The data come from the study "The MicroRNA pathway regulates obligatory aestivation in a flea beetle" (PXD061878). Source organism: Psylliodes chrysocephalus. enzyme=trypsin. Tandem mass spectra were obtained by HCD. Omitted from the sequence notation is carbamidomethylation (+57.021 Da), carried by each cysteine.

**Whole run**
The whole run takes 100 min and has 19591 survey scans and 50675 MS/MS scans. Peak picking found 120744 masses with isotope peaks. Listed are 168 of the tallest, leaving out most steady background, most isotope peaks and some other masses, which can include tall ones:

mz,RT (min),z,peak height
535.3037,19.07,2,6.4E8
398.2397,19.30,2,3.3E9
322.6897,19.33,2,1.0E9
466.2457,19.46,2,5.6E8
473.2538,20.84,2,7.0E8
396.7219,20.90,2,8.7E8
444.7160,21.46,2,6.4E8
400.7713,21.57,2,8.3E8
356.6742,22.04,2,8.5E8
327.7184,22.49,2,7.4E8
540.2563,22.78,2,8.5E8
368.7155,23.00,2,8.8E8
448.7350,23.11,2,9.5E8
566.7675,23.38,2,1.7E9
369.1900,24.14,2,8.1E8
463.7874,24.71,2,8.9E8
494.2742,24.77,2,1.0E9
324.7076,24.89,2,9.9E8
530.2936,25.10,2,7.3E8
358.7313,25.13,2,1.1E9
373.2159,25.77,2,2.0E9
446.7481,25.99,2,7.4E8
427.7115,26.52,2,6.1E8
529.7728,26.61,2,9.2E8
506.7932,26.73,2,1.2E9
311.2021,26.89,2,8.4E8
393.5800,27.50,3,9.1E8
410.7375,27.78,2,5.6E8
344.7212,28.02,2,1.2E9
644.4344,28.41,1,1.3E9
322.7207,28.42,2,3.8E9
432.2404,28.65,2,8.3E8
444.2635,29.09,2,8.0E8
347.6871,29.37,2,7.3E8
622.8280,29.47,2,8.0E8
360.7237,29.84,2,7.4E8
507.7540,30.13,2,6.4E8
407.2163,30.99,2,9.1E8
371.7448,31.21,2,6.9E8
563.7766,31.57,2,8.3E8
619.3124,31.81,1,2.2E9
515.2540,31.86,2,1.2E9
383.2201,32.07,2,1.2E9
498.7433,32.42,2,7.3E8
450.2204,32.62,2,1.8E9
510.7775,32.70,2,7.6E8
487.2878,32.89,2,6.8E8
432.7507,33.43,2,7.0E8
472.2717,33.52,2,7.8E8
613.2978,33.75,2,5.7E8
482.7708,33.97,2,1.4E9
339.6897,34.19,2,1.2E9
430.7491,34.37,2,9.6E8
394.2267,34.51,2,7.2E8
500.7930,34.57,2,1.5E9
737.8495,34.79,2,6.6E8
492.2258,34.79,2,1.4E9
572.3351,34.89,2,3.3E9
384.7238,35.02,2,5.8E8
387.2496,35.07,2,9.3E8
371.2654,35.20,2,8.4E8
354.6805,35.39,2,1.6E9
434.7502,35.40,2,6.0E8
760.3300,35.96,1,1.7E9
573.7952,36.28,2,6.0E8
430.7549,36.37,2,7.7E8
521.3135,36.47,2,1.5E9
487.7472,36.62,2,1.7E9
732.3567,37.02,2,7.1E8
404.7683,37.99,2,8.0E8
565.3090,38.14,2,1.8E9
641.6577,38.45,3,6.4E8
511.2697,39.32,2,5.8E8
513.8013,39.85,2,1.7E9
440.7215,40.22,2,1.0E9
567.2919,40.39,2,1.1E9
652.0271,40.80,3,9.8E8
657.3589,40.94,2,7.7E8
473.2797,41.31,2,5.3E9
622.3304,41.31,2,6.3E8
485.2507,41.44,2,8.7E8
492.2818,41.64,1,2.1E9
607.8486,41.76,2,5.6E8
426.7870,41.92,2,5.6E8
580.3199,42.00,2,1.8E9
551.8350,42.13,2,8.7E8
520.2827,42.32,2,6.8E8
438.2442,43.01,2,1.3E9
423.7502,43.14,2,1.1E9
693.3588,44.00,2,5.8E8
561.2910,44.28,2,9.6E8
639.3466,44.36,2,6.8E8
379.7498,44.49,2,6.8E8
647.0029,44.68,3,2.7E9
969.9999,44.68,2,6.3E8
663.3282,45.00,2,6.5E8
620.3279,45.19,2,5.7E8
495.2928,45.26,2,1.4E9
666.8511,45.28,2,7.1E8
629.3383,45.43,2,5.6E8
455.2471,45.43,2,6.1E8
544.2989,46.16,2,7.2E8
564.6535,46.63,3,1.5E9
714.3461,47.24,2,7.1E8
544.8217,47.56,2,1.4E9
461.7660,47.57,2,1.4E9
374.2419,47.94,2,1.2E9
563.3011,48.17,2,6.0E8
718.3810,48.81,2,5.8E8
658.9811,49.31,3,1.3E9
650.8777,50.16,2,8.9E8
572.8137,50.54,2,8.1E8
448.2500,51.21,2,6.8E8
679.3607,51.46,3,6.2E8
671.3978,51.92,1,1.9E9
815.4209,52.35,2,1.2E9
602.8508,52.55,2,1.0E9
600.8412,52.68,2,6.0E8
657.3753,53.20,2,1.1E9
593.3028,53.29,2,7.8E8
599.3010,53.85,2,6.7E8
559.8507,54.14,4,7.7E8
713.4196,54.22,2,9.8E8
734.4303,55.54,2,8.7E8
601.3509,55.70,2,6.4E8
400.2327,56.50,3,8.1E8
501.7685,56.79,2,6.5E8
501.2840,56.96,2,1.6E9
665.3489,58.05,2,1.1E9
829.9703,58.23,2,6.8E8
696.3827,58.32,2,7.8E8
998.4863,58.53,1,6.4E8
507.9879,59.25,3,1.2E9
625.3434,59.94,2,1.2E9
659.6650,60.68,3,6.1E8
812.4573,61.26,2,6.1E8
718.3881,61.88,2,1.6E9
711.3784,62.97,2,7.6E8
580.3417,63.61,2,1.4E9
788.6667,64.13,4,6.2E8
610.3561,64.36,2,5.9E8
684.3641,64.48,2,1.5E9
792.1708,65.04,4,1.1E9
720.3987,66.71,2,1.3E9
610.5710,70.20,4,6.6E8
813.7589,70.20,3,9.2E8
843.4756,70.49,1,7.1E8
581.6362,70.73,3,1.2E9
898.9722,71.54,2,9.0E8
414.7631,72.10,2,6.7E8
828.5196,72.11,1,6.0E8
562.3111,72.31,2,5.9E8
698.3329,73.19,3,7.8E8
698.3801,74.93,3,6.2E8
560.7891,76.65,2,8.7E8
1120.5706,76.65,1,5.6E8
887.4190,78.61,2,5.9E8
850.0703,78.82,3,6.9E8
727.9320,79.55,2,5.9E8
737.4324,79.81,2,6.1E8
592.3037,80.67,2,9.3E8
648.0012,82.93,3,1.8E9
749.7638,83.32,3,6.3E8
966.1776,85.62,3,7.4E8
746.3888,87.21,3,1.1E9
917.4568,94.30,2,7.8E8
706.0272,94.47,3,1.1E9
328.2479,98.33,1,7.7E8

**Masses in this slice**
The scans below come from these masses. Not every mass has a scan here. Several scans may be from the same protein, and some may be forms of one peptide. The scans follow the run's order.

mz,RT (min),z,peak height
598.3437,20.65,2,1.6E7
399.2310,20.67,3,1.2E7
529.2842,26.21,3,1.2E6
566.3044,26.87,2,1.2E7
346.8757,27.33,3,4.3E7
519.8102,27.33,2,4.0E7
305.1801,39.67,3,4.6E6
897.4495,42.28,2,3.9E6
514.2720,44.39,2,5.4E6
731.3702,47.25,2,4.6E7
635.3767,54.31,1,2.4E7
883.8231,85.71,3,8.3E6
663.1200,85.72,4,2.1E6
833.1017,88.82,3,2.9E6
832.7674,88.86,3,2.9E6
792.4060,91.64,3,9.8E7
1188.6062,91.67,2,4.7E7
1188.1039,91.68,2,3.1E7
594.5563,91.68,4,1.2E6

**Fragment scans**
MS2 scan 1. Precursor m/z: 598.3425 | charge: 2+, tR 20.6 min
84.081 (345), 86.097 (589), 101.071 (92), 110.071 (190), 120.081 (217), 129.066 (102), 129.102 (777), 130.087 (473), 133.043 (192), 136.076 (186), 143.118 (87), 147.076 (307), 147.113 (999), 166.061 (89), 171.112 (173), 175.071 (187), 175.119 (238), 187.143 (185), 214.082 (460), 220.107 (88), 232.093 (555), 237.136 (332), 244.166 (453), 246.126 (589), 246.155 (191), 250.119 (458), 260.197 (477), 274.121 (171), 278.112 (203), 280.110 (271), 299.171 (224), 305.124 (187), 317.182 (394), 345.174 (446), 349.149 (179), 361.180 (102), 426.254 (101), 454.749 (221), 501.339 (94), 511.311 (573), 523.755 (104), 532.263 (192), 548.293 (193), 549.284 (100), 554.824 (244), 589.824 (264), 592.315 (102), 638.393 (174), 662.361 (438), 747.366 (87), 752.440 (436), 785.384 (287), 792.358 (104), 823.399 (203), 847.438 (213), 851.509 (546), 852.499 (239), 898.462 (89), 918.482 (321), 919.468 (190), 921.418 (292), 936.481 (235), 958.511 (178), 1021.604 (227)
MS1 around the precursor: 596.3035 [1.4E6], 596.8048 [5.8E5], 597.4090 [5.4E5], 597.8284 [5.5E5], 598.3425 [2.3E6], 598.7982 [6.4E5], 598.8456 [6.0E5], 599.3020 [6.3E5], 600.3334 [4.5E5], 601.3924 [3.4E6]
Candidate: SSGLVNHQILK, 0.99
Protein: CDGSH iron-sulfur domain-containing protein 2 homologue (PSYICH_LOCUS2289, A0A9P0CHN1)
Annotated peaks:
147.113 y1
129.102 y1-H2O
86.097 imm L/I
511.311 y9^2
232.093 b3
851.509 y7
260.197 y2
130.087 y1-NH3
214.082 b3-H2O
345.174 b4
752.440 y6
317.182 a4
84.081 imm K-NH3
918.482 b9-H2O
147.076 a2
589.824 precursor-NH3^2
554.824 y10^2
936.481 b9
1021.604 y9
823.399 b8
919.468 b9-NH3
110.071 imm H
175.071 b2
638.393 y5
171.112 int GL
426.254 y7^2
501.339 y4
101.071 imm Q
143.118 int GL-CO

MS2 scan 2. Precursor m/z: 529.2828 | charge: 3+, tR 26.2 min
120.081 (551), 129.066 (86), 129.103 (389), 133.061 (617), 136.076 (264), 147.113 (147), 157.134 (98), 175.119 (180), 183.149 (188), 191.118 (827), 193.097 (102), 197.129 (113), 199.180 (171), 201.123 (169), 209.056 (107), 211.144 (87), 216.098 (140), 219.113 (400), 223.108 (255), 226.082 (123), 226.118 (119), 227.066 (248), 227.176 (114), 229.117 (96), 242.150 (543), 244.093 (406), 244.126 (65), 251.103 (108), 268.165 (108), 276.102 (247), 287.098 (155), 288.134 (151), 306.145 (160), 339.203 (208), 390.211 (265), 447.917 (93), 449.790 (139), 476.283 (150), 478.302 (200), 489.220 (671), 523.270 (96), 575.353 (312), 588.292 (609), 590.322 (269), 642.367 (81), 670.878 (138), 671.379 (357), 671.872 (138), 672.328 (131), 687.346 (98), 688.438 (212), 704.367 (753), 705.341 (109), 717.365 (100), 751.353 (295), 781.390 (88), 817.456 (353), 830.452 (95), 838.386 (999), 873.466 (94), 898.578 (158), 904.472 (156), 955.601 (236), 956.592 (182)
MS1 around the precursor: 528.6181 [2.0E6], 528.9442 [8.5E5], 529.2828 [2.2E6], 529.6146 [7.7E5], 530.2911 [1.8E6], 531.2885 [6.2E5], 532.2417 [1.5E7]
Candidate: DQGDNVGPLIVSNKK via the M+2 peak, 0.60; alternatively DQGDN(+0.98)VGPLIVSNKK via the M+1 peak, 0.30
Either deamidation, or the instrument picked a heavier isotope.
Protein: CDGSH iron-sulfur domain-containing protein 2 homologue (PSYICH_LOCUS2289, A0A9P0CHN1)
Annotated peaks, taking the likeliest candidate:
244.093 b2
129.103 y1-H2O
671.379 y13^2+i
575.353 y5
227.066 b2-NH3
955.601 y9
688.438 y6
478.302 y9^2
898.578 y8
476.283 y4
147.113 y1
216.098 a2
449.790 y8^2
670.878 y13^2
226.082 b2-H2O
642.367 y12^2

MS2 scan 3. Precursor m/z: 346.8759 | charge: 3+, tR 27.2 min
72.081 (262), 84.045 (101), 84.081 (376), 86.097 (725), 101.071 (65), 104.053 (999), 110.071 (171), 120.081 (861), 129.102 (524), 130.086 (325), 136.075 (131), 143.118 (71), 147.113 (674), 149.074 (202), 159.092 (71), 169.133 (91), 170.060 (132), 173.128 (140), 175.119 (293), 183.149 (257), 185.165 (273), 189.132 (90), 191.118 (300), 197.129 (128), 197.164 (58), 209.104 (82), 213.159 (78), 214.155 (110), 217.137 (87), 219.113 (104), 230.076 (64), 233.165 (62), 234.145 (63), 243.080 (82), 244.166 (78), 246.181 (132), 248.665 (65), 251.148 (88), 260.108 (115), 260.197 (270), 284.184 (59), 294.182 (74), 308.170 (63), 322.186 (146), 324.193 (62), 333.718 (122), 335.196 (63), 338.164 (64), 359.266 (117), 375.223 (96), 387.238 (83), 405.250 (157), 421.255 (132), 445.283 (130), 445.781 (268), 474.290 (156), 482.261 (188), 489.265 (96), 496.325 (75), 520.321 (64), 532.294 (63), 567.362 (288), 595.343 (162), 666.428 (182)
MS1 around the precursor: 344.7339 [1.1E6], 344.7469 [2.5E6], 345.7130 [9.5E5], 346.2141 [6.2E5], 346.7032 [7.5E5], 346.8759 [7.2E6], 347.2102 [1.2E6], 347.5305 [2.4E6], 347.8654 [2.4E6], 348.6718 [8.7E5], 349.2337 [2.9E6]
Candidate: MQLVAHLVK, 0.99
Protein: CDGSH iron-sulfur domain-containing protein 2 homologue (PSYICH_LOCUS2289, A0A9P0CHN1)
Annotated peaks:
104.053 imm M
86.097 imm L/I
147.113 y1
129.102 y1-H2O
84.081 imm K-NH3
130.086 y1-NH3
567.362 y5
445.781 y8-NH3^2
72.081 imm V
666.428 y6
110.071 imm H
322.186 int AHL
421.255 int LVAH
246.181 y2
333.718 y6^2
359.266 y3
260.108 b2
84.045 imm Q-NH3
243.080 b2-NH3
496.325 y4
101.071 imm Q
248.665 y4^2
308.170 int VAH
284.184 y5^2

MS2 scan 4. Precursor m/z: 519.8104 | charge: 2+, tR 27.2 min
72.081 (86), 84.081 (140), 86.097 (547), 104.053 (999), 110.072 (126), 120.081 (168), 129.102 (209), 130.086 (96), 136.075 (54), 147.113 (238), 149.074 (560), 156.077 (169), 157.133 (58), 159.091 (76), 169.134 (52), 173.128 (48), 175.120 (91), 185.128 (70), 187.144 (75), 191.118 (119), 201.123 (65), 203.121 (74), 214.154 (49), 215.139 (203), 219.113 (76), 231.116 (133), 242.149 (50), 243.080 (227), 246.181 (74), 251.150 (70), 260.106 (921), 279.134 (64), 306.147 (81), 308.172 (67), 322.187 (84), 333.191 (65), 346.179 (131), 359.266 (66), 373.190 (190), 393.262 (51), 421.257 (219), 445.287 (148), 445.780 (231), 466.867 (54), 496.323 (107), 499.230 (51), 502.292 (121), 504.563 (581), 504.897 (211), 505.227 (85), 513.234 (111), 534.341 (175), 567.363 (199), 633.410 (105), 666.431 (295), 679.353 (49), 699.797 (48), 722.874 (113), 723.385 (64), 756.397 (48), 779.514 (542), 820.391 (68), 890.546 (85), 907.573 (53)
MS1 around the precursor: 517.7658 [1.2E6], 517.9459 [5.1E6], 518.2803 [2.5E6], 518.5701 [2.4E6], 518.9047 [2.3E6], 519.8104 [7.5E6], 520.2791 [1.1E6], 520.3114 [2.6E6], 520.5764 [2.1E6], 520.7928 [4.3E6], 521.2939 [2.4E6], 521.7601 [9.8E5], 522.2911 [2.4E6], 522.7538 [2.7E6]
Same neutral mass as scan 3, at another charge and at about the same time. The peaks in common include that scan's b2, y1, y2, y3, y4, y5 and y6.
Candidate: MQLVAHLVK, 0.99
Protein: CDGSH iron-sulfur domain-containing protein 2 homologue (PSYICH_LOCUS2289, A0A9P0CHN1)
Annotated peaks:
104.053 imm M
260.106 b2
86.097 imm L/I
779.514 y7
666.431 y6
147.113 y1
445.780 y8-NH3^2
243.080 b2-NH3
421.257 int LVAH
129.102 y1-H2O
567.363 y5
373.190 b3
84.081 imm K-NH3
110.072 imm H
496.323 y4
130.086 y1-NH3
72.081 imm V
890.546 y8-NH3
322.187 int AHL
246.181 y2
251.150 int HL
308.172 int VAH
359.266 y3
907.573 y8
242.149 int QL
214.154 int QL-CO

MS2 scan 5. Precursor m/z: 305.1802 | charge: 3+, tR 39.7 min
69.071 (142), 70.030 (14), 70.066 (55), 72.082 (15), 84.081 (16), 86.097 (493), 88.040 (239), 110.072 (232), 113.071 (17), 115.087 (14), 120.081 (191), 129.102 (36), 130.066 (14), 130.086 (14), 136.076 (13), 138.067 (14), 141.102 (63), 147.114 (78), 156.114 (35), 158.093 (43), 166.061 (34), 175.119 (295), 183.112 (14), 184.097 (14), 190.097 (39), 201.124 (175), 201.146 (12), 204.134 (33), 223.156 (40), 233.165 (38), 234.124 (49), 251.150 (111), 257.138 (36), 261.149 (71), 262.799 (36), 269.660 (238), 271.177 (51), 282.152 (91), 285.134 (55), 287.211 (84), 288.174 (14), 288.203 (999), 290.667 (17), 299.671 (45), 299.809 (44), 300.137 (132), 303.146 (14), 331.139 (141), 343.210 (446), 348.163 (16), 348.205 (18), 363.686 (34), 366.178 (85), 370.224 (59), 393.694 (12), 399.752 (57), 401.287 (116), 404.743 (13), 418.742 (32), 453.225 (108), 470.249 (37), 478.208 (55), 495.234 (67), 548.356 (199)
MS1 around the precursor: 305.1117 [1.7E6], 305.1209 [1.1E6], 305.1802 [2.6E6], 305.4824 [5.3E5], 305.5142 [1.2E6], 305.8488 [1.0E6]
Candidate: DLHFILR, 0.99
Protein: FAM69 protein-kinase domain-containing protein (PSYICH_LOCUS13373, A0A9P0D7H8)
Annotated peaks:
288.203 y2
86.097 imm L/I
343.210 y5^2
175.119 y1
88.040 a1
110.072 imm H
548.356 y4
120.081 imm F
201.124 a2
401.287 y3
251.150 int LH
366.178 b3
495.234 b4-H2O
399.752 y6^2
285.134 int HF
271.177 y2-NH3
158.093 y1-NH3
223.156 int LH-CO
257.138 int HF-CO
348.163 b3-H2O
201.146 y3^2

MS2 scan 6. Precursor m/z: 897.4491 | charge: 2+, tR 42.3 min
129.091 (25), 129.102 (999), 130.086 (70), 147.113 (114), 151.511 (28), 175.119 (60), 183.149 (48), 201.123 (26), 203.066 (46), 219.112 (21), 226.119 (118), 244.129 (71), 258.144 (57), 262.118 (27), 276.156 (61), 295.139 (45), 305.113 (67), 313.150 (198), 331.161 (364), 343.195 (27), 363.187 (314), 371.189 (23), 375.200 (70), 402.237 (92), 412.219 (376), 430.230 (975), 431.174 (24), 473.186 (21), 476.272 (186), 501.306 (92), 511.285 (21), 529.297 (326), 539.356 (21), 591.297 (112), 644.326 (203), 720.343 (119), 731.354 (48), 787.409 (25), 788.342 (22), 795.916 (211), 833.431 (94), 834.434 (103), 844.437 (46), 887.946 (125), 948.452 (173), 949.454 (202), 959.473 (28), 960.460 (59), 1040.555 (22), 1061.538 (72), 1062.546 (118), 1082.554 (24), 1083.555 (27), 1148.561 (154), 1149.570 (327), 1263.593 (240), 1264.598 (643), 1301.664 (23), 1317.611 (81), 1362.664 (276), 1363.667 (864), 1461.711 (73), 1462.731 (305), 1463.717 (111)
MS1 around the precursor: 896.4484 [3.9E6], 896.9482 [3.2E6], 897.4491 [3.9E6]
Candidate: SDKVVDSIDIEDISEK via the M+2 peak, 0.99
Protein: CDGSH iron-sulfur domain-containing protein 2 homologue (PSYICH_LOCUS2289, A0A9P0CHN1)
Annotated peaks:
129.102 y1-H2O
430.230 b4
1363.667 y12+i
1264.598 y11+i
412.219 b4-H2O
331.161 b3
1149.570 y10+i
529.297 b5
363.187 y3
1362.664 y12
1263.593 y11
644.326 b6
949.454 y8+i
313.150 b3-H2O
476.272 y4
948.452 y8
1148.561 y10
720.343 y6
1062.546 y9+i
147.113 y1
591.297 y5
834.434 y7+i
833.431 y7
402.237 a4
501.306 a5
1061.538 y9
244.129 int DK
130.086 y1-NH3
276.156 y2
258.144 y2-H2O
731.354 b7
203.066 b2
844.437 b8
959.473 b9
343.195 int DKV
201.123 int SI
473.186 int DIED
511.285 b5-H2O

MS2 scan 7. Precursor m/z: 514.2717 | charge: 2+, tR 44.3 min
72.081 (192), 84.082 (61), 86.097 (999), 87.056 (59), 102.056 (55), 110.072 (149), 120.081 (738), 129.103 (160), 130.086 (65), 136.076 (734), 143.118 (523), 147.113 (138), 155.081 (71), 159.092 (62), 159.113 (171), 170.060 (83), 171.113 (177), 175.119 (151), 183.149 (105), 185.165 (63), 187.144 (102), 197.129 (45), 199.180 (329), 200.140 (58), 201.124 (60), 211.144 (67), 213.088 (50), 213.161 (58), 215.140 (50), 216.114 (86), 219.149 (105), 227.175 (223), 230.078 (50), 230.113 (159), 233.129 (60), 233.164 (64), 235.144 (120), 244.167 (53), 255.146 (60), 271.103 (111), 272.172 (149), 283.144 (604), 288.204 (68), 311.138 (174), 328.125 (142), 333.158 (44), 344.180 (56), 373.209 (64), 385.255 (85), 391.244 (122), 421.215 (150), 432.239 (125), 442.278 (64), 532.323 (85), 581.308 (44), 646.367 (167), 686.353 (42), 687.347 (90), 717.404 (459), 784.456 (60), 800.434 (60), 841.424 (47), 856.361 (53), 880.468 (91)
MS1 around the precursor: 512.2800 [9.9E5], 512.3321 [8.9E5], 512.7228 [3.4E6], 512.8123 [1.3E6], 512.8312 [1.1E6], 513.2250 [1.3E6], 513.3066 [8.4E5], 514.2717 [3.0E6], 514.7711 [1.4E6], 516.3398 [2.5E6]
Candidate: FYANFIPR, 0.99
Protein: Chaoptin (PSYICH_LOCUS9, A0A9P0G6S5)
Annotated peaks:
86.097 imm L/I
120.081 imm F
136.076 imm Y
283.144 a2
717.404 y6
311.138 b2
646.367 y5
175.119 y1
272.172 y2
183.149 int IP-CO
880.468 y7
532.323 y4
385.255 y3
211.144 int IP
255.146 y2-NH3
87.056 imm N
333.158 int ANF

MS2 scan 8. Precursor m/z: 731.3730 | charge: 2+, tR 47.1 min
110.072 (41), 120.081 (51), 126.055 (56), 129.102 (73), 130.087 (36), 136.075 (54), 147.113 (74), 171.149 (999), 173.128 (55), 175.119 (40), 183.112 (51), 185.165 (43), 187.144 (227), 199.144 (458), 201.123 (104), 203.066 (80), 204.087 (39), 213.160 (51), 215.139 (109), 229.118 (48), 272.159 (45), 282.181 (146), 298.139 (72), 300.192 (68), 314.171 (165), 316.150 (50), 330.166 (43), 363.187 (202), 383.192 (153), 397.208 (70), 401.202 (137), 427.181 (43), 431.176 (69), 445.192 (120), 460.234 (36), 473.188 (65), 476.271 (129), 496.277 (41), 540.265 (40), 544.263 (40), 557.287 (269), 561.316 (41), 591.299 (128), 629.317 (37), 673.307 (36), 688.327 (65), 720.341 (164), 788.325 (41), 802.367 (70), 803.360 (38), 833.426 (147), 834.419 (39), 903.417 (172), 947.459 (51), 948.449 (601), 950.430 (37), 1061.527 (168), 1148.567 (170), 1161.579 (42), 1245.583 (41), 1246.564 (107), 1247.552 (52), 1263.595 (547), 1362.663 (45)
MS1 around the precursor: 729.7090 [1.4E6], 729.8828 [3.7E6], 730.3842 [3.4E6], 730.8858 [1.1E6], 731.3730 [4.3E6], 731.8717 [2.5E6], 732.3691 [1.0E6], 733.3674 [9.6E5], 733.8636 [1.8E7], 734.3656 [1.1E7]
Candidate: VVDSIDIEDISEK, 0.99
Protein: CDGSH iron-sulfur domain-containing protein 2 homologue (PSYICH_LOCUS2289, A0A9P0CHN1)
Annotated peaks:
171.149 a2
948.449 y8
1263.595 y11
199.144 b2
363.187 y3
1148.567 y10
1061.527 y9
314.171 b3
720.341 y6
383.192 b4-H2O
833.426 y7
401.202 b4
476.271 y4
591.299 y5
445.192 int EDIS
1246.564 y11-NH3
201.123 int SI
203.066 int DS
147.113 y1
129.102 y1-H2O
298.139 int DSI-H2O
431.176 int DSID
473.188 int DIED
173.128 int SI-CO
183.112 int SI-H2O
316.150 int DSI
229.118 int ID
1362.663 y12
330.166 int ISE
1245.583 y11-H2O
496.277 b5-H2O
629.317 b6
130.087 y1-NH3

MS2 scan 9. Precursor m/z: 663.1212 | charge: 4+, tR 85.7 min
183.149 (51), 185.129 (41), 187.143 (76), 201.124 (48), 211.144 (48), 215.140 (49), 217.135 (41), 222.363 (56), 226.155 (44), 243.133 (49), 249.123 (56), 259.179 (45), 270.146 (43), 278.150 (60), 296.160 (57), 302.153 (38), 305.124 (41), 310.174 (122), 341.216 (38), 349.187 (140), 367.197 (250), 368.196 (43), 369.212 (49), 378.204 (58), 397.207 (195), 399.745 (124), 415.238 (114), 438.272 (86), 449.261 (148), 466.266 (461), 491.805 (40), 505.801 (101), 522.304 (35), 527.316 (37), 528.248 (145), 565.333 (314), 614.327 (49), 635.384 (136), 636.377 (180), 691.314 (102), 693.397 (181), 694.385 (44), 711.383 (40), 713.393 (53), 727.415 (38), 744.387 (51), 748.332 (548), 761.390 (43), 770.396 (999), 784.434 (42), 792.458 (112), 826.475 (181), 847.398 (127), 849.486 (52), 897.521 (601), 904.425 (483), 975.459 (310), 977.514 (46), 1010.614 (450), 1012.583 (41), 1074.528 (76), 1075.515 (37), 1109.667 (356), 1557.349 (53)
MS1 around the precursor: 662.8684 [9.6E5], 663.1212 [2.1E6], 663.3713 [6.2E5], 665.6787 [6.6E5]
Candidate: LGIKDWLALVPPTAVVAGVGYMSYK via the M+1 peak, 0.99
Protein: CDGSH iron-sulfur domain-containing protein 2 homologue (PSYICH_LOCUS2289, A0A9P0CHN1)
Annotated peaks:
770.396 y15^2
897.521 b8
748.332 y6
904.425 y8
466.266 int PPTAV
1010.614 b9
1109.667 b10
565.333 int PPTAVV
975.459 y9
367.197 int PPTA
397.207 y3
826.475 b7
449.261 b8^2
528.248 y4
847.398 y7
310.174 y2
691.314 y5
505.801 b9^2
1074.528 y10
278.150 int PPT-H2O
296.160 int PPT
713.393 b6
369.212 int PTAV
270.146 int PTA
761.390 y15-H2O^2
185.129 int LA
341.216 int AVVA
527.316 b5

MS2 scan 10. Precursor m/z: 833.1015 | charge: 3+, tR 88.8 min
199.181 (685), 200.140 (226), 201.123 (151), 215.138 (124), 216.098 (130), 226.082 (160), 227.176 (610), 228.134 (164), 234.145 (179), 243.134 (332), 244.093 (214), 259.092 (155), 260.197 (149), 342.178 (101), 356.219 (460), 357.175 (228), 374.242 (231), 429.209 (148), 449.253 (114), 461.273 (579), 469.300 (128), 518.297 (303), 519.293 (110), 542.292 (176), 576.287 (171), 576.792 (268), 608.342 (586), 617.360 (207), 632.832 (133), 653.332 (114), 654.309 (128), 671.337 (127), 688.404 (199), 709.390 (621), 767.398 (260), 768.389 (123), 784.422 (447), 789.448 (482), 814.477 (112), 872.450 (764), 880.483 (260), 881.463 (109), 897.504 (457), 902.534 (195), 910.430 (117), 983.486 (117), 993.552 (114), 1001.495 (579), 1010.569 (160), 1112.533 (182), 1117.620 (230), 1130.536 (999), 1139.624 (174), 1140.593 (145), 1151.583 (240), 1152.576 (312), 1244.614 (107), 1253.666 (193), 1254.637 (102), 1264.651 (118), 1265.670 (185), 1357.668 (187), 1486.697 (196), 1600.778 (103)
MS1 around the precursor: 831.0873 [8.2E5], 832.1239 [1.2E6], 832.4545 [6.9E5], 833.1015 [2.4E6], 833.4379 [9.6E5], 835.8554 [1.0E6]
Candidate: ILQ(+0.98)LSNNLIENIEEYTFSNLK via the M+1 peak, 0.90
Protein: Chaoptin (PSYICH_LOCUS9, A0A9P0G6S5)
Annotated peaks:
1130.536 y9
872.450 y7
199.181 a2
709.390 y6
227.176 b2
608.342 y5
461.273 y4
1001.495 y8
356.219 b3
897.504 b8
784.422 b7
243.134 int LQ(+0.98)
767.398 b7-NH3
880.483 b8-NH3
374.242 y3
357.175 int IEN
200.140 int NL-CO
244.093 int EN
1486.697 y12
1253.666 b11
1357.668 y11
1112.533 y9-H2O
1139.624 b10
228.134 int NL
226.082 int EN-H2O
259.092 int EE
201.123 int LS
260.197 y2
429.209 int LSNN
216.098 int EN-CO
469.300 b4
215.138 int LQ(+0.98)-CO
983.486 y8-H2O
993.552 b9-NH3
342.178 int NNL

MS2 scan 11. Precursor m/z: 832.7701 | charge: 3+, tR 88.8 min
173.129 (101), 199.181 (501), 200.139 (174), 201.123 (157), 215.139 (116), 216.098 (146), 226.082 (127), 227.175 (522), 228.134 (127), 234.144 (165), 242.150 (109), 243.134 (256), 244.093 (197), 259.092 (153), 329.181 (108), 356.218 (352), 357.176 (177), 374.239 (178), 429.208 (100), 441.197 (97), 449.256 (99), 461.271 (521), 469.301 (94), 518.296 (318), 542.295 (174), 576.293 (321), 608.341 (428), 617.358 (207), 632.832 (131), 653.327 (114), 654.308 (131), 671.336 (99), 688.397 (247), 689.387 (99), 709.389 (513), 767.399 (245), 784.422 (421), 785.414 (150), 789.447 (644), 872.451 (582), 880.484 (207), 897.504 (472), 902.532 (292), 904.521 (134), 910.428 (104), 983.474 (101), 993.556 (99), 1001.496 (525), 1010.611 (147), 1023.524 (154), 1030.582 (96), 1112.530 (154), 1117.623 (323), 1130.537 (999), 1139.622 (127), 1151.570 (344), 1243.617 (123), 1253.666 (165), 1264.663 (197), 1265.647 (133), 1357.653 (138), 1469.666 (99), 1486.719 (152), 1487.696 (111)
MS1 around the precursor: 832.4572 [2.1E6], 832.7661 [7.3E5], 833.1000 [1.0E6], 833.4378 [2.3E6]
Candidate: ILQ(+0.98)LSNNLIENIEEYTFSNLK, 0.99
Protein: Chaoptin (PSYICH_LOCUS9, A0A9P0G6S5)
Annotated peaks:
1130.537 y9
872.451 y7
1001.496 y8
227.175 b2
461.271 y4
709.389 y6
199.181 a2
897.504 b8
608.341 y5
784.422 b7
356.218 b3
243.134 int LQ(+0.98)
767.399 b7-NH3
880.484 b8-NH3
244.093 int EN
374.239 y3
357.176 int IEN
200.139 int NL-CO
1253.666 b11
201.123 int LS
1112.530 y9-H2O
259.092 int EE
1486.719 y12
216.098 int EN-CO
1357.653 y11
226.082 int EN-H2O
228.134 int NL
1139.622 b10
1243.617 y10
215.139 int LQ(+0.98)-CO
983.474 y8-H2O
173.129 int LS-CO
429.208 int LSNN
993.556 b9-NH3
1469.666 y12-NH3
469.301 b4

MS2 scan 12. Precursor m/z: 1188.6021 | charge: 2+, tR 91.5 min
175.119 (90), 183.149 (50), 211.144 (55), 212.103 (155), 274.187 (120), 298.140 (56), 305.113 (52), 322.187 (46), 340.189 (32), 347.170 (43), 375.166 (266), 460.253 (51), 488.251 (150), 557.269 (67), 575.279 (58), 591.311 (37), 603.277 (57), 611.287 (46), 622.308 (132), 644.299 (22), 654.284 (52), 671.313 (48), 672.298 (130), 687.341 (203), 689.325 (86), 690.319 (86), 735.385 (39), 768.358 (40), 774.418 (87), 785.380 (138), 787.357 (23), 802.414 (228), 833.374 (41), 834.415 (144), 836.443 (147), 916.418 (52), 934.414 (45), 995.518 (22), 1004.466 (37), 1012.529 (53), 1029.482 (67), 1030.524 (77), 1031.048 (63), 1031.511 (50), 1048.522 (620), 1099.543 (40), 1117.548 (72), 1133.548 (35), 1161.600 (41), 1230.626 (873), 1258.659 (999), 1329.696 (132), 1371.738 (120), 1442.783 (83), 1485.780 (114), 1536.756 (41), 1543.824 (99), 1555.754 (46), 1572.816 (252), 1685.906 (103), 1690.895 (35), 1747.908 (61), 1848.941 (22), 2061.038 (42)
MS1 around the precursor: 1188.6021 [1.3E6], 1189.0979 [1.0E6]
Candidate: DSIPNYLSNLPIPDTIGGWFR via the M+1 peak, 0.90
Protein: CDGSH iron-sulfur domain-containing protein 2 homologue (PSYICH_LOCUS2289, A0A9P0CHN1)
Annotated peaks:
1258.659 y11
1048.522 y9
375.166 int PNY
1572.816 y14
212.103 int PN
488.251 int IPNY
836.443 y7
785.380 b7-H2O
622.308 y5
672.298 b6-H2O
1371.738 y12
1485.780 y13
1685.906 y15
175.119 y1
689.325 int PNYLSN
690.319 b6
1030.524 y18^2
1117.548 b10
575.279 int PNYLS
298.140 b3-H2O
211.144 int IP
183.149 int IP-CO
322.187 y2
1161.600 y10
1099.543 b10-H2O
735.385 y6
1004.466 b9
1848.941 y16

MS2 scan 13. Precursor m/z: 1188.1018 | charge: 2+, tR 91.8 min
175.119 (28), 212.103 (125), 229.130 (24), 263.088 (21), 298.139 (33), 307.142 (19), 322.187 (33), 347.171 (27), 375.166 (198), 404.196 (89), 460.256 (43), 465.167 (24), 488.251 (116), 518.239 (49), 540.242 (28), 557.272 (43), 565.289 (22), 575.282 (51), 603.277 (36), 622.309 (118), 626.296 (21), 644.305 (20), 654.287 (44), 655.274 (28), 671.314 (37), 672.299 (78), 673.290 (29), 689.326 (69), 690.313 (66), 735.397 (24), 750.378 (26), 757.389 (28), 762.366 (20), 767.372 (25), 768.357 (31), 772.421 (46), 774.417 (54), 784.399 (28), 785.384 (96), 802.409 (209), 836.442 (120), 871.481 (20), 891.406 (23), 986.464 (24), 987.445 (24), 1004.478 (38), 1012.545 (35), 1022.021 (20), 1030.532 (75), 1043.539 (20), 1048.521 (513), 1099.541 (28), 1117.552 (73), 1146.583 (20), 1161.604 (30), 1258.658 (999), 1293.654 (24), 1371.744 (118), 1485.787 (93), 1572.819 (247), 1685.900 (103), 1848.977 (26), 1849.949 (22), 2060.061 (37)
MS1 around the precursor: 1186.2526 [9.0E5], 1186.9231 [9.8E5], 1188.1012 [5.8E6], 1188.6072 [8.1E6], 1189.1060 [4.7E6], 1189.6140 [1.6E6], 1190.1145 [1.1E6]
Candidate: DSIPNYLSNLPIPDTIGGWFR, 0.99
Protein: CDGSH iron-sulfur domain-containing protein 2 homologue (PSYICH_LOCUS2289, A0A9P0CHN1)
Annotated peaks:
1258.658 y11
1048.521 y9
1572.819 y14
375.166 int PNY
212.103 int PN
836.442 y7
622.309 y5
1371.744 y12
488.251 int IPNY
1685.900 y15
785.384 b7-H2O
1485.787 y13
672.299 b6-H2O
1030.532 y18^2
1117.552 b10
689.326 int PNYLSN
690.313 b6
575.282 int PNYLS
1004.478 b9
2060.061 y18
298.139 b3-H2O
322.187 y2
1161.604 y10
175.119 y1
1099.541 b10-H2O
1848.977 y16
986.464 b9-H2O
987.445 b9-NH3
735.397 y6
565.289 y4
1849.949 b18-H2O
1022.021 y18-NH3^2

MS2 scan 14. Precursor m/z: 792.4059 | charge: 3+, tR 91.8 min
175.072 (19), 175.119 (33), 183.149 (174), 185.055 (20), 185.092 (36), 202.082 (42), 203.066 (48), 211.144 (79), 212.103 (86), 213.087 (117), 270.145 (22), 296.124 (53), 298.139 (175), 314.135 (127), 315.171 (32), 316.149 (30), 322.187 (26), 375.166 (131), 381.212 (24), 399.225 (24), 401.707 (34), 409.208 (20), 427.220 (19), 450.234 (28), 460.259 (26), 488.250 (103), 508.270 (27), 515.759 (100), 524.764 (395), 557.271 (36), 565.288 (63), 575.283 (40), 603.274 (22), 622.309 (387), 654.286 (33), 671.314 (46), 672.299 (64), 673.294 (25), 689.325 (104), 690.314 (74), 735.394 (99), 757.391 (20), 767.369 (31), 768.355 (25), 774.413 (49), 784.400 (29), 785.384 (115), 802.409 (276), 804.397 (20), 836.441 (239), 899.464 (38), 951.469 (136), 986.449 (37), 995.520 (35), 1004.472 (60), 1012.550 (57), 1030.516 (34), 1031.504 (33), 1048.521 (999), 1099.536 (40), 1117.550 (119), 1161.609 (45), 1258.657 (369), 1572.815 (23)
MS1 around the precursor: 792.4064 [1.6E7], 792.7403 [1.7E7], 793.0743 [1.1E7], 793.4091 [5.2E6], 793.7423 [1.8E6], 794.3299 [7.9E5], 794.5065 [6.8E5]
The same neutral mass as scan 13, at another charge and at about the same time. Shared peaks include scan 13's y4, y5, y6, y7, y9, y10, y11 and y14.
Candidate: DSIPNYLSNLPIPDTIGGWFR, 0.99
Protein: CDGSH iron-sulfur domain-containing protein 2 homologue (PSYICH_LOCUS2289, A0A9P0CHN1)
Annotated peaks:
1048.521 y9
524.764 y9^2
622.309 y5
1258.657 y11
836.441 y7
298.139 b3-H2O
183.149 int IP-CO
951.469 y8
375.166 int PNY
314.135 int PDT
1117.550 b10
213.087 int PD
785.384 b7-H2O
689.325 int PNYLSN
488.250 int IPNY
515.759 y9-H2O^2
735.394 y6
212.103 int PN
211.144 int IP
690.314 b6
672.299 b6-H2O
565.288 y4
1004.472 b9
296.124 int PDT-H2O
203.066 b2
1161.609 y10
202.082 int SN
575.283 int PNYLS
1099.536 b10-H2O
986.449 b9-H2O
185.092 int PD-CO
175.119 y1
316.149 b3
508.270 y3
322.187 y2
1572.815 y14
185.055 b2-H2O
427.220 int IPDT
175.072 a2

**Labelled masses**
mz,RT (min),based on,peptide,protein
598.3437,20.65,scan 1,SSGLVNHQILK,CDGSH iron-sulfur domain-containing protein 2 homologue (A0A9P0CHN1)
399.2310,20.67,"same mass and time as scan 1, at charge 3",SSGLVNHQILK,CDGSH iron-sulfur domain-containing protein 2 homologue (A0A9P0CHN1)
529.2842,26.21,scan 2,DQGDNVGPLIVSNKK via the M+2 peak (uncertain),CDGSH iron-sulfur domain-containing protein 2 homologue (A0A9P0CHN1)
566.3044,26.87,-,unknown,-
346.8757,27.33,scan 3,MQLVAHLVK,CDGSH iron-sulfur domain-containing protein 2 homologue (A0A9P0CHN1)
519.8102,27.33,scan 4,MQLVAHLVK,CDGSH iron-sulfur domain-containing protein 2 homologue (A0A9P0CHN1)
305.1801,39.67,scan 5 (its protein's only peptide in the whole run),DLHFILR,FAM69 protein-kinase domain-containing protein (A0A9P0D7H8) (rests on one peptide)
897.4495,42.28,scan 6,SDKVVDSIDIEDISEK via the M+2 peak,CDGSH iron-sulfur domain-containing protein 2 homologue (A0A9P0CHN1)
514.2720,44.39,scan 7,FYANFIPR,Chaoptin (A0A9P0G6S5)
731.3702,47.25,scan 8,VVDSIDIEDISEK,CDGSH iron-sulfur domain-containing protein 2 homologue (A0A9P0CHN1)
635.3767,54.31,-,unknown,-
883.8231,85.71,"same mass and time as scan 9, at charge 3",LGIKDWLALVPPTAVVAGVGYMSYK via the M+1 peak,CDGSH iron-sulfur domain-containing protein 2 homologue (A0A9P0CHN1)
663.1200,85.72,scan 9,LGIKDWLALVPPTAVVAGVGYMSYK via the M+1 peak,CDGSH iron-sulfur domain-containing protein 2 homologue (A0A9P0CHN1)
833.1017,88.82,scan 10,ILQ(+0.98)LSNNLIENIEEYTFSNLK via the M+1 peak,Chaoptin (A0A9P0G6S5)
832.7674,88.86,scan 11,ILQ(+0.98)LSNNLIENIEEYTFSNLK,Chaoptin (A0A9P0G6S5)
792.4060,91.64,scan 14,DSIPNYLSNLPIPDTIGGWFR,CDGSH iron-sulfur domain-containing protein 2 homologue (A0A9P0CHN1)
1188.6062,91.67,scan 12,DSIPNYLSNLPIPDTIGGWFR via the M+1 peak,CDGSH iron-sulfur domain-containing protein 2 homologue (A0A9P0CHN1)
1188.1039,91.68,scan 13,DSIPNYLSNLPIPDTIGGWFR,CDGSH iron-sulfur domain-containing protein 2 homologue (A0A9P0CHN1)
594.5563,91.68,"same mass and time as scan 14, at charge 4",DSIPNYLSNLPIPDTIGGWFR,CDGSH iron-sulfur domain-containing protein 2 homologue (A0A9P0CHN1)

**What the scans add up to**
- Scans 1, 2, 3, 4, 6, 8, 9, 12, 13 and 14: 7 peptides of CDGSH iron-sulfur domain-containing protein 2 homologue (PSYICH_LOCUS2289, A0A9P0CHN1). These scans cover residues 1-55, 68-78, 80-95 and 120-134 of its 134 residues.
- Scans 7, 10 and 11: 2 peptides of Chaoptin (PSYICH_LOCUS9, A0A9P0G6S5). These scans cover residues 248-255 and 455-475 of its 957 residues.